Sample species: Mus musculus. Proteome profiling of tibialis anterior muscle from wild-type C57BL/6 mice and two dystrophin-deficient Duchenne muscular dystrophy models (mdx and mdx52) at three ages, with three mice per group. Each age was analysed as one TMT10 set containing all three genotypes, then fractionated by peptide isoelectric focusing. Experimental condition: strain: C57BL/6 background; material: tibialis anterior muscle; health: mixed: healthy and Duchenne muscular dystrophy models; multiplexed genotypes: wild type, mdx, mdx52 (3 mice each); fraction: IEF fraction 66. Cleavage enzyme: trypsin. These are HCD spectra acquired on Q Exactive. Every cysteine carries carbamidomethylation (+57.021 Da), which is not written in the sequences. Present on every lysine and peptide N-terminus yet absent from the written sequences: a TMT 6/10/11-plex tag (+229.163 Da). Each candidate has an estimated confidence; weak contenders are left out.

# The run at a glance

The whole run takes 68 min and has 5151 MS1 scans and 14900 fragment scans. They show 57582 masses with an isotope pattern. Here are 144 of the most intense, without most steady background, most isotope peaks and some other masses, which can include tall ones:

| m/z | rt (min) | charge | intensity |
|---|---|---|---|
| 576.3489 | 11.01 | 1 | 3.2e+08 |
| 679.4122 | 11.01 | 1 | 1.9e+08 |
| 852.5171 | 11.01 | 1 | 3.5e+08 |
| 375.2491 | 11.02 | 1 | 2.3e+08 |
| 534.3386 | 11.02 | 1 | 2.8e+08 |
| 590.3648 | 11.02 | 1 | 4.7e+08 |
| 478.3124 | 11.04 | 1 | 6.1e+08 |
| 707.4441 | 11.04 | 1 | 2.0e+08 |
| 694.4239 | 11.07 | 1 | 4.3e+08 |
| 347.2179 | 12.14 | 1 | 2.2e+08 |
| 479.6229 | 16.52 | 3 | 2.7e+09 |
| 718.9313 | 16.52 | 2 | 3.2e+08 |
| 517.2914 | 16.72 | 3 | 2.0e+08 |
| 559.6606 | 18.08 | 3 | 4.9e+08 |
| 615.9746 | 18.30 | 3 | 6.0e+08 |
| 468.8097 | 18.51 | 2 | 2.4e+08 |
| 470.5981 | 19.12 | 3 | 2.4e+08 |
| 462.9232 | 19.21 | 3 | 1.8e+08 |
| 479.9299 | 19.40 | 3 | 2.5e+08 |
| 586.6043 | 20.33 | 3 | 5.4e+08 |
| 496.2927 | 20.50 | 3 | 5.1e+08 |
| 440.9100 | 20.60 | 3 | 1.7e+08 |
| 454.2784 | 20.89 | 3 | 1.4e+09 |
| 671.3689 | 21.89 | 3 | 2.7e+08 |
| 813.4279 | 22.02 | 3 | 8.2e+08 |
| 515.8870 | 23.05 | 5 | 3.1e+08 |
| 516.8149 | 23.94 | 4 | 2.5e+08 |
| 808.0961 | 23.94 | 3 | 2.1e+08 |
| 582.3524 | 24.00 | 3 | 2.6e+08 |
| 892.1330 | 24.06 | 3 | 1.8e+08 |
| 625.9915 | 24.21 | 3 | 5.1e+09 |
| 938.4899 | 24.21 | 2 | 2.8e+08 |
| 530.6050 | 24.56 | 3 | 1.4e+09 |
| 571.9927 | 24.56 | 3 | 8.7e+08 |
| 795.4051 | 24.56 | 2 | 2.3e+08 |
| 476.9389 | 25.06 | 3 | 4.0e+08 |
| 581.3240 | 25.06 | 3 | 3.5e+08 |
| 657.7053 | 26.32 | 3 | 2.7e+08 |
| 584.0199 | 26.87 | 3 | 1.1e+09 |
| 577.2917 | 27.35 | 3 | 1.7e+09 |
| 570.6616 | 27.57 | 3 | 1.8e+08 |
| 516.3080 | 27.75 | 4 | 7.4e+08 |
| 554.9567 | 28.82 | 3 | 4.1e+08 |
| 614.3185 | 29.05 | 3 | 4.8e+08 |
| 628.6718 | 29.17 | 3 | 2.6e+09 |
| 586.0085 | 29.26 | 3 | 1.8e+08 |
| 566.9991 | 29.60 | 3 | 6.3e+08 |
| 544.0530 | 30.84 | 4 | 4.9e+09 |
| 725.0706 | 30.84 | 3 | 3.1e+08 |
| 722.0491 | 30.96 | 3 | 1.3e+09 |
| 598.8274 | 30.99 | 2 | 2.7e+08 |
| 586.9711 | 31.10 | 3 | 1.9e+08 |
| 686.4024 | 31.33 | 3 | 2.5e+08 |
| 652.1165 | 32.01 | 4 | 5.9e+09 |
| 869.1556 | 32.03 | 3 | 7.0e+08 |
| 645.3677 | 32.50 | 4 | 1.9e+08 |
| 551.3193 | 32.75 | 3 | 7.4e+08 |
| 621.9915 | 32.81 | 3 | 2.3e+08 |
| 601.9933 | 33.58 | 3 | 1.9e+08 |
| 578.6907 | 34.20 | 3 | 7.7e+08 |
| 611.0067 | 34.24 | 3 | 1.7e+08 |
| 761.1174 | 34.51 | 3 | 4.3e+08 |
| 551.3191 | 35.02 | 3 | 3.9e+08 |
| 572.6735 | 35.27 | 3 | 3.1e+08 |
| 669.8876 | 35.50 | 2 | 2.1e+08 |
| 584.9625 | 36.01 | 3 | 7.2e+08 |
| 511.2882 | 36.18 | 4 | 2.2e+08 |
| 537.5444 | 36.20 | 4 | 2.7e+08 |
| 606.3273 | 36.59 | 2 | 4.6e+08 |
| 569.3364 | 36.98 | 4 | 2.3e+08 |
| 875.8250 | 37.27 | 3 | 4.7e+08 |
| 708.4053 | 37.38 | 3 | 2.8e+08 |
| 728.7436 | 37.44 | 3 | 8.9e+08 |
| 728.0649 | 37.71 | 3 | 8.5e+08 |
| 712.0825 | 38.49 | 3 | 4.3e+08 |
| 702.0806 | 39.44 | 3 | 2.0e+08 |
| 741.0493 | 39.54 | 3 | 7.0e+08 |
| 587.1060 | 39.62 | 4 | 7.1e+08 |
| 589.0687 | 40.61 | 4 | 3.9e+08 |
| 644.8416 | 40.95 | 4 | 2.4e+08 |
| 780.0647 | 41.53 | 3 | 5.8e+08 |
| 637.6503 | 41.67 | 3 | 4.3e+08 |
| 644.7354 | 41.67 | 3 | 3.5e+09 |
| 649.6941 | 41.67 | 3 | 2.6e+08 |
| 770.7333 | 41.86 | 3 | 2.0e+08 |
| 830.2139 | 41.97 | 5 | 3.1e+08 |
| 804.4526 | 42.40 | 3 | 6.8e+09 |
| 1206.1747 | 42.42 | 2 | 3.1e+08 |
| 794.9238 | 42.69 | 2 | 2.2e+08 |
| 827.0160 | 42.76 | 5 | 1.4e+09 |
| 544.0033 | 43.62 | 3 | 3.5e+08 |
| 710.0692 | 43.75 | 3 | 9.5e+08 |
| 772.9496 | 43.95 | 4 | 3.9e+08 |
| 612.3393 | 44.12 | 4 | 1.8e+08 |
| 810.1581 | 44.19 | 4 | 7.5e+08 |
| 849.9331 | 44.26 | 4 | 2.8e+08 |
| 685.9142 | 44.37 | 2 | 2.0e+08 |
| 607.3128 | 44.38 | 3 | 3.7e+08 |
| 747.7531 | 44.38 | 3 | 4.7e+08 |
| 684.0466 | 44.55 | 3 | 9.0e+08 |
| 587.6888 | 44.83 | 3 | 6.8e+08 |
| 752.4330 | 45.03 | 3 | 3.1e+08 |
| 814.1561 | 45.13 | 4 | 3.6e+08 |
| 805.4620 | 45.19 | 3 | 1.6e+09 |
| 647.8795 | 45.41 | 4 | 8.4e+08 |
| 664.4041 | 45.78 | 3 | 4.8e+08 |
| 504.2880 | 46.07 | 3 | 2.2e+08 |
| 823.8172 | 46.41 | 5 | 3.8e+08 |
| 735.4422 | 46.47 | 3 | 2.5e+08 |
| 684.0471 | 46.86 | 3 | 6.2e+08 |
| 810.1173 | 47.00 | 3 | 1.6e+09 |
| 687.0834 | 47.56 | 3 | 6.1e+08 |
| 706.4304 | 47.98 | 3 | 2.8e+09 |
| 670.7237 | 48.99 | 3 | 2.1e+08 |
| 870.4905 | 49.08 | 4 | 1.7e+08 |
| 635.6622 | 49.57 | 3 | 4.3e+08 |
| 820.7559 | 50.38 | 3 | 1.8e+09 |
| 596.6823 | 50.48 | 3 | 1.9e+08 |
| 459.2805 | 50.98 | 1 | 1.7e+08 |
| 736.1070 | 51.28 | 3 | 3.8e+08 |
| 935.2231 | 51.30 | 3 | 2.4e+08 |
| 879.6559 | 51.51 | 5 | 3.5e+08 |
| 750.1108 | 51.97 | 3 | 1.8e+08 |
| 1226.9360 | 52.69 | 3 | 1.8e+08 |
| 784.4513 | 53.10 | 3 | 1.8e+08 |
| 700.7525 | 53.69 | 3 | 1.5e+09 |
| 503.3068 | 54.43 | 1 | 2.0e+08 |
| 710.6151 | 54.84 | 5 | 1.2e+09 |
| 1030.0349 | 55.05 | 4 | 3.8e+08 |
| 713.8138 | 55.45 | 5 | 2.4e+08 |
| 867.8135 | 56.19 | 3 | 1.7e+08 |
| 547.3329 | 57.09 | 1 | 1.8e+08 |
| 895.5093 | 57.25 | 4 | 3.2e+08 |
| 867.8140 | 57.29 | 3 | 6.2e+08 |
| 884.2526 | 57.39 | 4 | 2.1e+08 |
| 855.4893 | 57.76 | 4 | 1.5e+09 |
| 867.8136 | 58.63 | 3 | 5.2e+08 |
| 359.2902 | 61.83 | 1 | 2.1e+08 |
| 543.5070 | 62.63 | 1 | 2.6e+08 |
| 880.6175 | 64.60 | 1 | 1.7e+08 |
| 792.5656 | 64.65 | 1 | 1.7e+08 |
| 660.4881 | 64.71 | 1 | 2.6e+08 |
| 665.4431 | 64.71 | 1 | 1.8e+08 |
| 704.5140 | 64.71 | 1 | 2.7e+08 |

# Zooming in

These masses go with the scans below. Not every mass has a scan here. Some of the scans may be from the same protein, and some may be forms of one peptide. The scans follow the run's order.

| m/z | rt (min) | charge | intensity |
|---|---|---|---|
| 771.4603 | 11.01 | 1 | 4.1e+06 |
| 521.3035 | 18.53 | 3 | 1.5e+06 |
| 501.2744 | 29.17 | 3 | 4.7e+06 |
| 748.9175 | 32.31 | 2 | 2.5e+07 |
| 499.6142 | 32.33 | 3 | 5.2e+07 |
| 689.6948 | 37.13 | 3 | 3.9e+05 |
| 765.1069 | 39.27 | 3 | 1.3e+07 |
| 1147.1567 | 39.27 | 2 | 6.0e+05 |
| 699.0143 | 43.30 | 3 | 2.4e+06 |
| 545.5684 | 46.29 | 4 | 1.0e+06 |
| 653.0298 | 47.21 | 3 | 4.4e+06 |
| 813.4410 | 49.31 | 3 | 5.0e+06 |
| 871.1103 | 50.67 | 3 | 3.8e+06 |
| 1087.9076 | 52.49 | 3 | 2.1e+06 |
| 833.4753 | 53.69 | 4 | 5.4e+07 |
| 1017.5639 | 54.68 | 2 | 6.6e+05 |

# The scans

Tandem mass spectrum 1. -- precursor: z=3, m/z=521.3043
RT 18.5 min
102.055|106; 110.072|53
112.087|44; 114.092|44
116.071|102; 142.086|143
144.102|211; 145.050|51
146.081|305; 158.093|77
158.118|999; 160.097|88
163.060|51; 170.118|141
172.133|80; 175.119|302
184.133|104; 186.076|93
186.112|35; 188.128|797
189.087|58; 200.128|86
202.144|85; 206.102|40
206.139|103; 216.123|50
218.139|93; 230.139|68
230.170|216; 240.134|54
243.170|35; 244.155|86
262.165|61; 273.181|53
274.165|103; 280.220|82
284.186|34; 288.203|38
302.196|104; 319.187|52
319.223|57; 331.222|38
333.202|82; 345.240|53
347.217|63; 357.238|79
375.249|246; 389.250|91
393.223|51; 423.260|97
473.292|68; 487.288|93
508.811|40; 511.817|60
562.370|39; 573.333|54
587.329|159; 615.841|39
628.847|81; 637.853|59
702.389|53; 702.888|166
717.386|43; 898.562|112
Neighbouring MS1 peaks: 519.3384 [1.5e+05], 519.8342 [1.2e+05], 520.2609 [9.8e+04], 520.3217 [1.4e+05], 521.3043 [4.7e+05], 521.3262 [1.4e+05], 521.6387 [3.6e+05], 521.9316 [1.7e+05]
What each peak is:
y1 +R	175.12
y2 +L	288.20
y3 +T	389.25
y6 +QAE	717.39
b3^2 +KEE	423.26
b4^2 +Q	487.29
b6^2 +AE	587.33
b7^2 +T	637.85
y1-NH3	158.09
b7-H2O^2	628.85
E immonium	102.06
R-NH3 immonium	112.09
tag ion	230.17
Potential peptides: {"KEEQAETLR": 0.90}
Protein: Microtubule-actin cross-linking factor 1, isoforms 1/2/3/4 (Macf1, Q9QXZ0)

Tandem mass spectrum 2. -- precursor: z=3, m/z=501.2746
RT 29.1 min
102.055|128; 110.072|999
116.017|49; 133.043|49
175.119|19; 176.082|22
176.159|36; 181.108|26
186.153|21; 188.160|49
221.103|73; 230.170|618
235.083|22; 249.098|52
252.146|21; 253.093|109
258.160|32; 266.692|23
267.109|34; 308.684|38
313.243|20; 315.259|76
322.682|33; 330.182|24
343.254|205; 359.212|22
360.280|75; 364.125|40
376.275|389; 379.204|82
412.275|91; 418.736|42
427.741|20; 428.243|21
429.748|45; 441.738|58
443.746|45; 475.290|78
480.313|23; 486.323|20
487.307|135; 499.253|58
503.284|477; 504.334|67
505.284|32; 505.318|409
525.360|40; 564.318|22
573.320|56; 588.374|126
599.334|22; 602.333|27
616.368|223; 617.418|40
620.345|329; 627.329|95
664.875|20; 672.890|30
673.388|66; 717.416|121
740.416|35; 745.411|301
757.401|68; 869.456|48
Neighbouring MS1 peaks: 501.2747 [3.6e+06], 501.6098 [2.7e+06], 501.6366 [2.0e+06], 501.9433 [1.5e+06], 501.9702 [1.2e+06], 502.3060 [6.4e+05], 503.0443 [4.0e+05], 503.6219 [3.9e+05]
What each peak is:
y1 +K	376.28
y2 +E	505.32
y3 +D	620.35
y4 +H	757.40
y4^2	379.20
b1 +L	343.25
b2 +C	503.28
b3 +L	616.37
b4 +E	745.41
b5^2 +H	441.74
b6^2 +D	499.25
y2-H2O	487.31
y3-H2O	602.33
a1	315.26
a2	475.29
a3	588.37
a4	717.42
EH-H2O internal	249.10
HD internal	253.09
EH internal	267.11
E immonium	102.06
H immonium	110.07
C(cam) immonium	133.04
tag ion	230.17
Potential peptides: {"LCLEHDEK": 0.99}
Protein: Microtubule-actin cross-linking factor 1, isoforms 1/2/3/4 (Macf1, Q9QXZ0)

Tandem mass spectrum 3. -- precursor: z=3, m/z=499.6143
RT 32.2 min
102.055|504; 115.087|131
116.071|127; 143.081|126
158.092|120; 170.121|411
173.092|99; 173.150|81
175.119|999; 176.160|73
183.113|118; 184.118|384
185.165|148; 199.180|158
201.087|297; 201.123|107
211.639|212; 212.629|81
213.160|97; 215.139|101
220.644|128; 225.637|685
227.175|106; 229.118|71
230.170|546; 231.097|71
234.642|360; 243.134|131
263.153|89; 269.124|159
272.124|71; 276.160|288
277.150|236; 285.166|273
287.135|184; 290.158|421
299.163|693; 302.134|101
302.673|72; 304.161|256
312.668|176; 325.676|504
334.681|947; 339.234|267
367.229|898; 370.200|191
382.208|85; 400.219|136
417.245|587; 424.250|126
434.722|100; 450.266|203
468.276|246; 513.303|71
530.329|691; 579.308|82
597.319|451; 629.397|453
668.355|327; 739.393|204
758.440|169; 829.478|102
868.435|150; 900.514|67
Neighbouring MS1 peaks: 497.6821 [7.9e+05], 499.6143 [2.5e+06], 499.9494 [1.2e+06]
What each peak is:
y1 +R	175.12
y2 +E	304.16
y3 +L	417.25
y4 +L	530.33
y5 +V	629.40
y6 +E	758.44
y7 +A	829.48
y8 +A	900.51
b1 +H	367.23
b1^2	184.12
b2 +T	468.28
b2^2	234.64
b3 +E	597.32
b3^2	299.16
b4 +A	668.36
b4^2	334.68
b5 +A	739.39
b5^2	370.20
b6 +E	868.44
b6^2	434.72
y1-NH3	158.09
y2-NH3	287.14
y3-NH3	400.22
y4-NH3	513.30
b2-H2O	450.27
b2-H2O^2	225.64
b3-H2O	579.31
b3-H2O^2	290.16
b4-H2O^2	325.68
a1	339.23
AA-CO internal	115.09
AA internal	143.08
EA-CO internal	173.09
VL-CO internal	185.17
LL-CO internal	199.18
EA internal	201.09
EV-CO internal	201.12
VL internal	213.16
LE-CO internal	215.14
LL internal	227.18
EV internal	229.12
TE internal	231.10
LE internal	243.13
EAA internal	272.12
TEA internal	302.13
E immonium	102.06
tag ion	230.17
Potential peptides: {"HTEAAEVLLER": 0.99}
Protein: 3-hydroxyisobutyryl-CoA hydrolase, mitochondrial (Hibch, Q8QZS1)

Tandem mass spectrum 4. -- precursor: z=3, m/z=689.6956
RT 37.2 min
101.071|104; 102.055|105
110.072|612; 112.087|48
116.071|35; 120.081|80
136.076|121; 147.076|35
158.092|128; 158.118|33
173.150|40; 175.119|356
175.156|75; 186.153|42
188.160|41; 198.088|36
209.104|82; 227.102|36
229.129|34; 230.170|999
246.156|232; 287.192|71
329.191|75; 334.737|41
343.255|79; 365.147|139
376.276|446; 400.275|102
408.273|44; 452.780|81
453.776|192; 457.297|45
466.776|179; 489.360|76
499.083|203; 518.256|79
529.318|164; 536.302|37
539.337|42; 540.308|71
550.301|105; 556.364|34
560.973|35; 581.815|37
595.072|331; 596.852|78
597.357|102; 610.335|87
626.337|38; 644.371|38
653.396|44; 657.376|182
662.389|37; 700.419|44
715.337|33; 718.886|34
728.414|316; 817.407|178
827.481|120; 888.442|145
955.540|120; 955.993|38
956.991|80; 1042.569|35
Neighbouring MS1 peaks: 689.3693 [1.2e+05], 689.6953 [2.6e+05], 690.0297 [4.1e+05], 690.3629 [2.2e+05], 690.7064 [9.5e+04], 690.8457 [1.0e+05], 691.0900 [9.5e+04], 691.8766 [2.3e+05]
What each peak is:
y1 +R	175.12
y2 +A	246.16
y4 +E[Methyl]E	518.26
y7 +VAE	817.41
y8 +A	888.44
b1 +G	287.19
b2 +I	400.28
b3 +E	529.32
b4 +Q	657.38
b5 +A	728.41
b6 +V	827.48
b7 +Q	955.54
b8 +S	1042.57
y1-NH3	158.09
y2-NH3	229.13
a5	700.42
Q immonium	101.07
E immonium	102.06
H immonium	110.07
R-NH3 immonium	112.09
tag ion	230.17
Potential peptides: {"GIEQAVQSHAVAEE[Methyl]EAR": 0.45, "GIEQAVQSHAVAEEE[Methyl]AR": 0.45}
Protein: MICOS complex subunit Mic60 (Immt, Q8CAQ8)

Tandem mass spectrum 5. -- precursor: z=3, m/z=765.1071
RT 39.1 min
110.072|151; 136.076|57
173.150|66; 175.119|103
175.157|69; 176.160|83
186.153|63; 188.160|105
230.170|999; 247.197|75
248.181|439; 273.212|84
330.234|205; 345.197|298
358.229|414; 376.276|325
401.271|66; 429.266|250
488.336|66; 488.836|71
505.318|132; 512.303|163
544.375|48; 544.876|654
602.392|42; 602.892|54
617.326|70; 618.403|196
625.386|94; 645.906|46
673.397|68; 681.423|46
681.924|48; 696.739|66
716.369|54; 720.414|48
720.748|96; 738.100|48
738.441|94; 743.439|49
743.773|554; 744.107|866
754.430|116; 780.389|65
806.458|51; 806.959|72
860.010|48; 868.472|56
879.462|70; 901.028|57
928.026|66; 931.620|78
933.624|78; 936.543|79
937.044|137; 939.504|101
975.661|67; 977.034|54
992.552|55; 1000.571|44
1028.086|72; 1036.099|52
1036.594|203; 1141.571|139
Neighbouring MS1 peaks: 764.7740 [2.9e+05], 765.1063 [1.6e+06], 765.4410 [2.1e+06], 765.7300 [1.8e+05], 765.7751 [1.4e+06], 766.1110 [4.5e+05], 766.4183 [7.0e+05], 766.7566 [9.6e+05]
What each peak is:
y1 +K	376.28
y2 +E	505.32
y3 +L	618.40
y4 +K	975.66
y4^2	488.34
y5^2 +I	544.88
y6^2 +D	602.39
y7^2 +S	645.91
y8^2 +A	681.42
y9^2 +N	738.44
b1 +Q	358.23
b2 +A	429.27
b3-CH4SO	512.30
b4-CH4SO	625.39
b5-CH4SO	754.43
b6-CH4SO	868.47
b7-CH4SO	939.50
b9-CH4SO	1141.57
a1	330.23
a2	401.27
parent-CH4SO^3	743.77
tag ion	230.17
y4^2 M+1	488.84
y6^2 M+1	602.89
y8^2 M+1	681.92
parent-CH4SO^3 M+1	744.11
Potential peptides: {"QAM[Oxidation]LENASDIKLEK": 0.99}
Protein: ATP-binding cassette sub-family F member 1 (Abcf1, Q6P542)

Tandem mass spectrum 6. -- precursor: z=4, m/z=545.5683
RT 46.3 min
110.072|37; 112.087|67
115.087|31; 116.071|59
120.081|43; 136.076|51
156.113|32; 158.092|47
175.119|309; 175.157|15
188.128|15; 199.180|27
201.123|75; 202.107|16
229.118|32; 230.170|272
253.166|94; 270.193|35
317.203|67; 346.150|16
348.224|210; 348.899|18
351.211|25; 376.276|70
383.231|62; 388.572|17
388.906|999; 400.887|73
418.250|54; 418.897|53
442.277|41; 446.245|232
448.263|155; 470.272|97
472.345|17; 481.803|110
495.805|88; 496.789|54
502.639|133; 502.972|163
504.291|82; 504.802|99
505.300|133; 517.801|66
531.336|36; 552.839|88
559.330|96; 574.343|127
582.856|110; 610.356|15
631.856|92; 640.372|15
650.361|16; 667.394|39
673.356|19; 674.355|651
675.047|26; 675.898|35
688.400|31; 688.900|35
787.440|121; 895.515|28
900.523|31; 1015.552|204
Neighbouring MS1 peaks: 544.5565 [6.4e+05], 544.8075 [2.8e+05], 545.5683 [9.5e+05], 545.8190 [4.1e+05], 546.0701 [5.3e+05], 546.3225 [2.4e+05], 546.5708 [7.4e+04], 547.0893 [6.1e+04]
What each peak is:
y1 +R	175.12
y3^2 +YK	348.22
y5 +AE	895.52
y5^2	448.26
y6^3 +R	351.21
y7^2 +I	582.86
y7^3	388.91
y8^2 +D	640.37
y10^3 +LL	502.64
b1 +S	317.20
b2 +E	446.25
b3 +L	559.33
b4 +D	674.36
b5 +L	787.44
b6 +L	900.52
b7 +D	1015.55
y1-NH3	158.09
y6-NH3^2	517.80
y7-NH3^2	574.34
y8-NH3^2	631.86
y9-NH3^2	688.40
a2	418.25
a3	531.34
LD-CO internal	201.12
LD internal	229.12
IR internal	270.19
IRAE internal	470.27
R-NH3 immonium	112.09
Y immonium	136.08
tag ion	230.17
y10^3 M+1	502.97
y9-NH3^2 M+1	688.90
Potential peptides: {"SELDLLDIRAEYKR": 0.99}
Protein: Annexin A11 (Anxa11, P97384)

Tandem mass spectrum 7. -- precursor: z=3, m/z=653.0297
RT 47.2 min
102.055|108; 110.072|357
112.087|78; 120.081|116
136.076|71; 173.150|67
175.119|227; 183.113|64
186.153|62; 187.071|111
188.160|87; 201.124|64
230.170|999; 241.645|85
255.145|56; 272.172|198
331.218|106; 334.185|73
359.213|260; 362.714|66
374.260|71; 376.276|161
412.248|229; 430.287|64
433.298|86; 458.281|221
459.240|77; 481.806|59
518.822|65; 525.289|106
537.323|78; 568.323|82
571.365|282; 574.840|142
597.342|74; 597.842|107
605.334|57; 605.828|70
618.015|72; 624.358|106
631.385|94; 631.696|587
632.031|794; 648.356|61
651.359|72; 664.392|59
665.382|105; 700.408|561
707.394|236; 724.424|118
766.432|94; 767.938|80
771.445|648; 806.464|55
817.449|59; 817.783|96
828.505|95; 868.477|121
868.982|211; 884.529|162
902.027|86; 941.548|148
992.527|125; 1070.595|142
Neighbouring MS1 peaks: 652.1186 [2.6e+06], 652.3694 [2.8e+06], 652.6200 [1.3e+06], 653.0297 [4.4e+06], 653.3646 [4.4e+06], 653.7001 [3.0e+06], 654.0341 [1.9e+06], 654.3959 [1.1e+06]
What each peak is:
y1 +R	175.12
y2 +P	272.17
b1 +E	359.21
b2 +V	458.28
b3 +L	571.37
b4 +E	700.41
b5 +A	771.45
b6 +L	884.53
b7 +G	941.55
b8 +E	1070.60
y2-NH3	255.15
y4-NH3	525.29
y5-NH3	624.36
y6-CH4SO	724.42
a1	331.22
a2	430.29
parent-CH4SO^3	631.70
E immonium	102.06
R-NH3 immonium	112.09
tag ion	230.17
parent-CH4SO^3 M+1	632.03
Potential peptides: {"EVLEALGEVM[Oxidation]VNRPR": 0.99}
Protein: ATP-binding cassette sub-family F member 1 (Abcf1, Q6P542)

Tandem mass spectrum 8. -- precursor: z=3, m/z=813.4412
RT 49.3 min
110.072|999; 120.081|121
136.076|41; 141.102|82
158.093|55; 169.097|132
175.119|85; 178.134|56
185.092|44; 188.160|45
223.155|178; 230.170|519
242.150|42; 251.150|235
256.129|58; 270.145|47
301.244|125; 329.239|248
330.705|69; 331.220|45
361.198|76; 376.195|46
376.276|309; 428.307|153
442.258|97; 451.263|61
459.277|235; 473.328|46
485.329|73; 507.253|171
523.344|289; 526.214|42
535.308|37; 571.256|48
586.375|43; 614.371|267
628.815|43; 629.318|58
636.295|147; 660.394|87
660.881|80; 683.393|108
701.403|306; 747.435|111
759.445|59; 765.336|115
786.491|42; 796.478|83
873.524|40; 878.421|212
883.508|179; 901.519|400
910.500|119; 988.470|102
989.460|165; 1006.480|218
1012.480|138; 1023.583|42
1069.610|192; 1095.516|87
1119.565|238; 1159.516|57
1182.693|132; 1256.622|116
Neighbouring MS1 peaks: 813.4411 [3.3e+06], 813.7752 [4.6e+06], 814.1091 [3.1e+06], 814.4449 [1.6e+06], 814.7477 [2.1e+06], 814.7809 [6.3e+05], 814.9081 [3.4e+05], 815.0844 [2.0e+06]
What each peak is:
y1 +R	175.12
y5	507.25
y6 +E	636.30
y7 +E	765.34
y8 +L	878.42
y9 +Q	1006.48
y10 +L	1119.57
y11 +H	1256.62
y11^2	628.82
b1 +V	329.24
b2 +V	428.31
b3 +G	485.33
b4 +E	614.37
b5 +S	701.40
b7 +LS	901.52
b9 +PA	1069.61
b10 +L	1182.69
y1-NH3	158.09
y9-H2O	988.47
y9-NH3	989.46
b5-H2O	683.39
b6-H2O	796.48
b7-H2O	883.51
a1	301.24
a4	586.38
a7	873.52
PA-CO internal	141.10
PA internal	169.10
SP internal	185.09
LH-CO internal	223.16
LQ internal	242.15
LH internal	251.15
SPA internal	256.13
H immonium	110.07
tag ion	230.17
y11^2 M+1	629.32
Potential peptides: {"VVGESLSPALHLQLEESTGSR": 0.99}
Protein: Serine palmitoyltransferase 1 (Sptlc1, O35704)

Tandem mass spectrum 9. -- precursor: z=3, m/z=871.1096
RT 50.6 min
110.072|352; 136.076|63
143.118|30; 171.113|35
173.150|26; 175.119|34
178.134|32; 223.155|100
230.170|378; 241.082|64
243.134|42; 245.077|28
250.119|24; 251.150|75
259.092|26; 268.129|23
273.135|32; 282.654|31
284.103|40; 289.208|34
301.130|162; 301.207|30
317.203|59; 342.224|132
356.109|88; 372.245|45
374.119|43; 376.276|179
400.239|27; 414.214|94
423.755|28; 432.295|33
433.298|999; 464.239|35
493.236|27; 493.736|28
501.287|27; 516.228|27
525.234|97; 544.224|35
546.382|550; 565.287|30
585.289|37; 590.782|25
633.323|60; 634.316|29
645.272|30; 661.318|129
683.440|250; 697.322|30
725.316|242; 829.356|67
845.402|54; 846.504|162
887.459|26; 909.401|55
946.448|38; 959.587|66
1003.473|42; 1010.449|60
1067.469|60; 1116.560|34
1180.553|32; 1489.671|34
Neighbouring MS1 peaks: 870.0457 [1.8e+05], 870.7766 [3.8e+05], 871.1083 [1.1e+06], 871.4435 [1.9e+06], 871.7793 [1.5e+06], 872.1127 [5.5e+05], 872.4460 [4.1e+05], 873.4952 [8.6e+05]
What each peak is: no assignments
Potential peptides: no reliable match

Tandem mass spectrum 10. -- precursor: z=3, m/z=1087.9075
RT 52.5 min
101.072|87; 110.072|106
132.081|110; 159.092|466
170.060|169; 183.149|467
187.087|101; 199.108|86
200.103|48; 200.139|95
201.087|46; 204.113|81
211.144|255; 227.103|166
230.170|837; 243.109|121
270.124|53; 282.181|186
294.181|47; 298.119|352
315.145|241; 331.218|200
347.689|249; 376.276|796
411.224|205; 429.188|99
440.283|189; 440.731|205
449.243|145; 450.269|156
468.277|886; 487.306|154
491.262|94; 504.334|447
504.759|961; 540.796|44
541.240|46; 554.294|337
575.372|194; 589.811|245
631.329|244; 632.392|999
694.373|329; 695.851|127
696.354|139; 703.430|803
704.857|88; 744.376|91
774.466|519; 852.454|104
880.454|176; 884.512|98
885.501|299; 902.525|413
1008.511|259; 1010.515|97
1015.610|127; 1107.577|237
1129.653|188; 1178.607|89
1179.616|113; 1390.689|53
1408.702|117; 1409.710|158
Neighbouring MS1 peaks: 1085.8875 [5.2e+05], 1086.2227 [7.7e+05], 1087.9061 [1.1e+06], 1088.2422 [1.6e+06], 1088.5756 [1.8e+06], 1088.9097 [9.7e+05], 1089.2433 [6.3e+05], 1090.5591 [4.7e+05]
What each peak is:
y1 +K	376.28
y2 +Q	504.33
y3 +A	575.37
y4 +G	632.39
y5 +A	703.43
y6 +A	774.47
y7 +Q	902.53
y8 +I	1015.61
y9 +N	1129.65
b1 +T	331.22
b2 +H	468.28
b4 +PE	694.37
b4^2	347.69
b5 +W	880.45
b5^2	440.73
b6 +Q	1008.51
b6^2	504.76
b7 +V	1107.58
b7^2	554.29
b8 +A	1178.61
b8^2	589.81
b10 +TE	1408.70
b10^2	704.86
y2-NH3	487.31
y7-NH3	885.50
b2-H2O	450.27
b9-H2O^2	631.33
b10-H2O	1390.69
b10-H2O^2	695.85
b11-H2O^2	744.38
a2	440.28
a5	852.45
PI-CO internal	183.15
PE-CO internal	199.11
QA internal	200.10
AE internal	201.09
PI internal	211.14
PE internal	227.10
QN internal	243.11
PIA internal	282.18
WQ internal	315.15
EPIA internal	411.22
WQN internal	429.19
PEWQ internal	541.24
Q immonium	101.07
H immonium	110.07
W immonium	159.09
tag ion	230.17
b10-H2O^2 M+1	696.35
b8 M+1	1179.62
b10 M+1	1409.71
Potential peptides: {"THPEWQVATEPIAEWQNIQAAGAQK": 0.99}
Protein: Deoxyguanosine kinase, mitochondrial (Dguok, Q9QX60)

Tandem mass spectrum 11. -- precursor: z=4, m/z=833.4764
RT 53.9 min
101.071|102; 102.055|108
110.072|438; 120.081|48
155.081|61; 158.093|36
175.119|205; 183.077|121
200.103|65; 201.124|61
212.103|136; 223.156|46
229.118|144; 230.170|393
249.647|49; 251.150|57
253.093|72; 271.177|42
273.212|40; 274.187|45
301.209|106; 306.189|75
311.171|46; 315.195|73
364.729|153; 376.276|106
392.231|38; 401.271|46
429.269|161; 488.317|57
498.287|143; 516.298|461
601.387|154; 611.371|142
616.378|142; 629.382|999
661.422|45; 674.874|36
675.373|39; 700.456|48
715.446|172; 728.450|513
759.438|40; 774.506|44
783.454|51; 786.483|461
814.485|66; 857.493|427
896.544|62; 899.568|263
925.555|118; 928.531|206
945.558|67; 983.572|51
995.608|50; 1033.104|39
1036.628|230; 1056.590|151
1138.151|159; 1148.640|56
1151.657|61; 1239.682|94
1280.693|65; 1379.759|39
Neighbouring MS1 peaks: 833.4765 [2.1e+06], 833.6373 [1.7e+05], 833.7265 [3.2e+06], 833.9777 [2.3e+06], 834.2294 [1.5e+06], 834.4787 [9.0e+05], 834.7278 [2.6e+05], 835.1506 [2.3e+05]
What each peak is:
y1 +R	175.12
y4 +SLI	488.32
y5 +Q	616.38
y6 +V	715.45
y7 +A	786.48
y8 +L	899.57
y9 +H	1036.63
y10 +D	1151.66
y11 +E	1280.69
y12 +V	1379.76
y13^3 +L	498.29
y14^2 +K	925.56
y18^2	1138.15
b1 +A	301.21
b2 +Q	429.27
b3 +S	516.30
b4 +L	629.38
b5 +V	728.45
b6 +E	857.49
b7 +A	928.53
b8 +Q	1056.59
y1-NH3	158.09
y2-NH3	271.18
b4-H2O	611.37
a1	273.21
a2	401.27
a4	601.39
a5	700.46
AQ internal	200.10
SL internal	201.12
PN internal	212.10
HL-CO internal	223.16
VE internal	229.12
HL internal	251.15
DH internal	253.09
PNV internal	311.17
PNVDK internal	783.45
PNVDKL internal	896.54
Q immonium	101.07
E immonium	102.06
H immonium	110.07
tag ion	230.17
Potential peptides: {"AQSLVEAQPNVDKLVEDHLAVQSLIR": 0.99}
Protein: 2-oxoglutarate dehydrogenase complex component E1 (Ogdh, Q60597)

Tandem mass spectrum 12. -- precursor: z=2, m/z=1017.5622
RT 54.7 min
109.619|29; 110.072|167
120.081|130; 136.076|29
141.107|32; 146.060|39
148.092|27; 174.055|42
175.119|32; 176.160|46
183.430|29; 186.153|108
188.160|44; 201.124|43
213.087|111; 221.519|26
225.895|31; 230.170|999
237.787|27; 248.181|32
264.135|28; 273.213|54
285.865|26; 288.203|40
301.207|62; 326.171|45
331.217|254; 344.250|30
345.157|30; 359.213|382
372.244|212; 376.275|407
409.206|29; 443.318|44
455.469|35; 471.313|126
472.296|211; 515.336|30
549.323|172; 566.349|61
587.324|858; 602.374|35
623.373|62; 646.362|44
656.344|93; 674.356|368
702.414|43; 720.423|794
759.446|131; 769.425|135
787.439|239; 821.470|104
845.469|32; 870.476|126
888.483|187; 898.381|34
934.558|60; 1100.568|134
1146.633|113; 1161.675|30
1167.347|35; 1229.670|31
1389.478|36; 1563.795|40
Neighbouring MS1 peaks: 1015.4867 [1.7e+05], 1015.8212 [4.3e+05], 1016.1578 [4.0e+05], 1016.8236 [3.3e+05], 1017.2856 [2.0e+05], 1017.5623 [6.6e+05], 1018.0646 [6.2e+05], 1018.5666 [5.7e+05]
What each peak is:
y1 +K	376.28
y2 +W[Trp->Kynurenin]	566.35
y3 +G	623.37
y4 +P	720.42
y5 +T	821.47
y6 +I	934.56
y8 +PD	1146.63
b1 +E	359.21
b2 +L	472.30
b3 +D	587.32
b4 +S	674.36
b5 +I	787.44
b6 +T	888.48
b8 +PD	1100.57
y2-NH3	549.32
y4-H2O	702.41
y9-H2O	1229.67
b4-H2O	656.34
b5-H2O	769.43
b6-H2O	870.48
a1	331.22
a4	646.36
a5	759.45
SI internal	201.12
PD internal	213.09
PDI internal	326.17
PGW[Trp->Kynurenin] internal	345.16
tag ion	230.17
Potential peptides: {"ELDSITPDITPGW[Trp->Kynurenin]K": 0.90}
Protein: MICOS complex subunit Mic60 (Immt, Q8CAQ8)

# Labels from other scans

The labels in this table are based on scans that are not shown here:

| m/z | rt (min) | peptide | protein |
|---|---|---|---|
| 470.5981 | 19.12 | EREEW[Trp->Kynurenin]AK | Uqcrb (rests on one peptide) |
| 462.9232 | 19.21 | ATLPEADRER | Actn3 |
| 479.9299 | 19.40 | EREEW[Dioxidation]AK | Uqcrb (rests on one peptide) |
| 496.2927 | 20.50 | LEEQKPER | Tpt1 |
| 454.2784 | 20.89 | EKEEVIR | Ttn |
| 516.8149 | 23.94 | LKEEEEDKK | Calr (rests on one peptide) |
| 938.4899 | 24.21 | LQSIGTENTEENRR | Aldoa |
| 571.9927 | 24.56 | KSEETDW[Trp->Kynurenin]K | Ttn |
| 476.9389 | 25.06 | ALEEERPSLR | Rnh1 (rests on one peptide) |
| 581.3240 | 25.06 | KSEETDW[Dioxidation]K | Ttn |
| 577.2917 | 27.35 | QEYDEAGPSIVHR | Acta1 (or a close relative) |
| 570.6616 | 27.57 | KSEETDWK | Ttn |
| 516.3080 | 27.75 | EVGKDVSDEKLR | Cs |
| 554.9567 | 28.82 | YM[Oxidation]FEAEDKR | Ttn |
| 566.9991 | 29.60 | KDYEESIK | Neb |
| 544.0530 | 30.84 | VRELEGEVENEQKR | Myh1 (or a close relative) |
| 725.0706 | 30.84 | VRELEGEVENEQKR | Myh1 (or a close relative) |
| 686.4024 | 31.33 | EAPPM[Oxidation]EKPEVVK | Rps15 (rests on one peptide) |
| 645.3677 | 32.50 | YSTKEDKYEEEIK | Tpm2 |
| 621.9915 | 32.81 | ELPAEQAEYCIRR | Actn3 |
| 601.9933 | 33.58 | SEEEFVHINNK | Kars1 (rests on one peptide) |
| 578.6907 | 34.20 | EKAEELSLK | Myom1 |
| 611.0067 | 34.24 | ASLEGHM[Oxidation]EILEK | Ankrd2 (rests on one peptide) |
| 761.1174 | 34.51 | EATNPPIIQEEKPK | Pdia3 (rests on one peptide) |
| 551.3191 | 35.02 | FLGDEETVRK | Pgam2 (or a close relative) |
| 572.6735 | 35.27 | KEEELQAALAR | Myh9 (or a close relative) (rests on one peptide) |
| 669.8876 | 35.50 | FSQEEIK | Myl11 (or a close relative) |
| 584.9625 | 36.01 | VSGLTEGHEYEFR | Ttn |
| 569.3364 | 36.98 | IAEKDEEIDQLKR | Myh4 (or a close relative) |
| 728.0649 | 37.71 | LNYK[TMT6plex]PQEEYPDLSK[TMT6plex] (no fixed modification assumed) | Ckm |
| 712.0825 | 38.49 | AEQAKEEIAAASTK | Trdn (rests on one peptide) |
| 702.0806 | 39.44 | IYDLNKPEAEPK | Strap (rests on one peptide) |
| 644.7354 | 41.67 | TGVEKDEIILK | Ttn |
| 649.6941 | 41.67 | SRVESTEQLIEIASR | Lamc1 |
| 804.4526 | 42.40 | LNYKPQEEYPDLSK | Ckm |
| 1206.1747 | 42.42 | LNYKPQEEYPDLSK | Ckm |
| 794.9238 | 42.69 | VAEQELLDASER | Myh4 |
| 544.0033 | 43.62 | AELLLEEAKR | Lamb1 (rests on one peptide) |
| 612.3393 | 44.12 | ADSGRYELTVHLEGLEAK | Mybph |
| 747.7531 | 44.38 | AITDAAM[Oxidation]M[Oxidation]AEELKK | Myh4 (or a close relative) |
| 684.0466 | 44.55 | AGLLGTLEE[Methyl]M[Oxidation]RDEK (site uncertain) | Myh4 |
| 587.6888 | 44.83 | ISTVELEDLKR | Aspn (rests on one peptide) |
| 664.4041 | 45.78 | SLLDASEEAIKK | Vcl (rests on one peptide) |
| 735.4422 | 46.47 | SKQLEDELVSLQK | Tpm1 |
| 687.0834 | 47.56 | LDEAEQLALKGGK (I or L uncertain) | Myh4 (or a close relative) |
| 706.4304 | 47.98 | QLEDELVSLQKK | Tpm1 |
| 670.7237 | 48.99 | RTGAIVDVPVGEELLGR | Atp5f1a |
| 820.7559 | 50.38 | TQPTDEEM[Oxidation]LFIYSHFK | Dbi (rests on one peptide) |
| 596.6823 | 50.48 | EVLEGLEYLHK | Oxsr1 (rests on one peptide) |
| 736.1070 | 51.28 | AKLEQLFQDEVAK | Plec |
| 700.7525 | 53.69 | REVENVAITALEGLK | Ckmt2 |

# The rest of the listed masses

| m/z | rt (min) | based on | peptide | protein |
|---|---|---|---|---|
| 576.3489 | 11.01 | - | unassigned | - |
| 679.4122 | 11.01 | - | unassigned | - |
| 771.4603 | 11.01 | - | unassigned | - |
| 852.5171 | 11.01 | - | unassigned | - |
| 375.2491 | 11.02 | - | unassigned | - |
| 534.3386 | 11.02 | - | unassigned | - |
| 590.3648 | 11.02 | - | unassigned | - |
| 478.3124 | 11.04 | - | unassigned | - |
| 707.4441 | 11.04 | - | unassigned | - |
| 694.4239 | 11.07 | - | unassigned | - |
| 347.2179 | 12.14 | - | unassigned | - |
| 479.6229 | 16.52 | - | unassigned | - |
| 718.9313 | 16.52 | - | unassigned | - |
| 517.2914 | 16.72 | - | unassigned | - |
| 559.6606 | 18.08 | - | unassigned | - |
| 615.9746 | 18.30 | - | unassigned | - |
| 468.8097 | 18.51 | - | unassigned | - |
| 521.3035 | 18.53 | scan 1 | KEEQAETLR | Macf1 |
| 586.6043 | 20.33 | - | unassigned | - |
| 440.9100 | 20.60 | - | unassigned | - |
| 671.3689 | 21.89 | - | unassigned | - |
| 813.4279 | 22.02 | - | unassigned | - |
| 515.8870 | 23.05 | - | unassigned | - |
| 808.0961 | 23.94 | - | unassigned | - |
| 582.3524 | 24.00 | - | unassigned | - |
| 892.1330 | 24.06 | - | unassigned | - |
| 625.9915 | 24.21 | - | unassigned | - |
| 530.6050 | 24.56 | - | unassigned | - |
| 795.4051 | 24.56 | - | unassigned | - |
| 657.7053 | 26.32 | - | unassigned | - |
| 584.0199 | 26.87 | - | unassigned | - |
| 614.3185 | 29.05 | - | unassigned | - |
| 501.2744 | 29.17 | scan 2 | LCLEHDEK | Macf1 |
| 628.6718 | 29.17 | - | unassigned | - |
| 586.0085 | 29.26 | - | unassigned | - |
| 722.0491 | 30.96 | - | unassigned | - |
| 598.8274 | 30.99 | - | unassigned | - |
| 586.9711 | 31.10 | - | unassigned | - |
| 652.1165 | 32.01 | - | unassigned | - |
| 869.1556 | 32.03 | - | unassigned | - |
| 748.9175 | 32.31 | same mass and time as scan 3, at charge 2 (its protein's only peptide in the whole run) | HTEAAEVLLER | Hibch (rests on one peptide) |
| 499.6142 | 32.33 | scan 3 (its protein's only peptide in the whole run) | HTEAAEVLLER | Hibch (rests on one peptide) |
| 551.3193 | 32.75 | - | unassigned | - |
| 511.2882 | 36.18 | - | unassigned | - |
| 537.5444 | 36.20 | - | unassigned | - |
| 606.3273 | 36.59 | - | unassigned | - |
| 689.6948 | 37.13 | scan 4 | GIEQAVQSHAVAEE[Methyl]EAR (site uncertain) | Immt |
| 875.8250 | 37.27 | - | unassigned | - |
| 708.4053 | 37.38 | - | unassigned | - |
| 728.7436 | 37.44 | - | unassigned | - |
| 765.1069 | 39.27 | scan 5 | QAM[Oxidation]LENASDIKLEK | Abcf1 |
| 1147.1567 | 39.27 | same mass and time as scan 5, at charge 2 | QAM[Oxidation]LENASDIKLEK | Abcf1 |
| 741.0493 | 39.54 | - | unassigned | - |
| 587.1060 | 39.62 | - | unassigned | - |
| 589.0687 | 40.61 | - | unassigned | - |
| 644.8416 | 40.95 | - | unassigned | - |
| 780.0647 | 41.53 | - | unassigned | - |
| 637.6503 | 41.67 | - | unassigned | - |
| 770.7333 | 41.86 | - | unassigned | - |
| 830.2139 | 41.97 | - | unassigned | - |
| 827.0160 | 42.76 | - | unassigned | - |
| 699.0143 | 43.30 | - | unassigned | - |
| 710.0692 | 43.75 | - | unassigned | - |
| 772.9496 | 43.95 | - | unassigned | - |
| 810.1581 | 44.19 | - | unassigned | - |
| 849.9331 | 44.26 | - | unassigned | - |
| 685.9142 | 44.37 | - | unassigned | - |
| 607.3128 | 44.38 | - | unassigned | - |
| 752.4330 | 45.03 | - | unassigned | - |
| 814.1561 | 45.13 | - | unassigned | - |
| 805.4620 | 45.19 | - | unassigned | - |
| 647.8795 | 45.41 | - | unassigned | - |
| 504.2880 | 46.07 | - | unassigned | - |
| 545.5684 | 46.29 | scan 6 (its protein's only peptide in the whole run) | SELDLLDIRAEYKR | Anxa11 (rests on one peptide) |
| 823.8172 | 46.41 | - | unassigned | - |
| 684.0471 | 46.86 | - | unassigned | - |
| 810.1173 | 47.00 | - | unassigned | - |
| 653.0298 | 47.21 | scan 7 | EVLEALGEVM[Oxidation]VNRPR | Abcf1 |
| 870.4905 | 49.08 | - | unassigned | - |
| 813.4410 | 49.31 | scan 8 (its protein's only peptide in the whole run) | VVGESLSPALHLQLEESTGSR | Sptlc1 (rests on one peptide) |
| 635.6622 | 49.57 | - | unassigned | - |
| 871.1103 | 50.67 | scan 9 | unassigned | - |
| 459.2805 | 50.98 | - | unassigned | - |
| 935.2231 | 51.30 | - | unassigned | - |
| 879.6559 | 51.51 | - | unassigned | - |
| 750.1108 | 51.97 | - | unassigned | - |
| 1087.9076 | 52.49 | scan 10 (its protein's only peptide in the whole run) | THPEWQVATEPIAEWQNIQAAGAQK | Dguok (rests on one peptide) |
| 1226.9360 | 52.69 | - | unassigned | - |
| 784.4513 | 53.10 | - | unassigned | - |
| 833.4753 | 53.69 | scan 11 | AQSLVEAQPNVDKLVEDHLAVQSLIR | Ogdh |
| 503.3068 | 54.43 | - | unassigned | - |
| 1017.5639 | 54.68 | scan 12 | ELDSITPDITPGW[Trp->Kynurenin]K | Immt |
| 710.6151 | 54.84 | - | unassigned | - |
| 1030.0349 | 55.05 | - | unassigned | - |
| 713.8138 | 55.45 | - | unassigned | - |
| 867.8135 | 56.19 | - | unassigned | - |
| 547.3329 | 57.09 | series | likely an ethoxylated polymer, one of a series 44.026 Da apart in neutral mass | - |
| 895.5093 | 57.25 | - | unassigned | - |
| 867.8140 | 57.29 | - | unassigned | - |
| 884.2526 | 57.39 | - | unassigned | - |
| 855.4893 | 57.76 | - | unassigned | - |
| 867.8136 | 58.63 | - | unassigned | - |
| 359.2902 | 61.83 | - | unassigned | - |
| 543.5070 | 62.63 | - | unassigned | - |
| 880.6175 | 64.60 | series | likely an ethoxylated polymer, one of a series 44.026 Da apart in neutral mass | - |
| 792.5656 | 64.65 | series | likely an ethoxylated polymer, one of a series 44.026 Da apart in neutral mass | - |
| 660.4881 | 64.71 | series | likely an ethoxylated polymer, one of a series 44.026 Da apart in neutral mass | - |
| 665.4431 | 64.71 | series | likely an ethoxylated polymer, one of a series 44.026 Da apart in neutral mass | - |
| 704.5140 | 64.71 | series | likely an ethoxylated polymer, one of a series 44.026 Da apart in neutral mass | - |

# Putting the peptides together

- Scans 1 and 2: 2 peptides of Microtubule-actin cross-linking factor 1, isoforms 1/2/3/4 (Macf1, Q9QXZ0). These scans cover residues 2120-2128 and 3327-3334 of its 7354 residues.
- Scans 4 and 12: 2 peptides of MICOS complex subunit Mic60 (Immt, Q8CAQ8). These scans cover residues 371-384 and 547-563 of its 757 residues.
- Scans 5 and 7: 2 peptides of ATP-binding cassette sub-family F member 1 (Abcf1, Q6P542). These scans cover residues 287-300 and 822-836 of its 837 residues.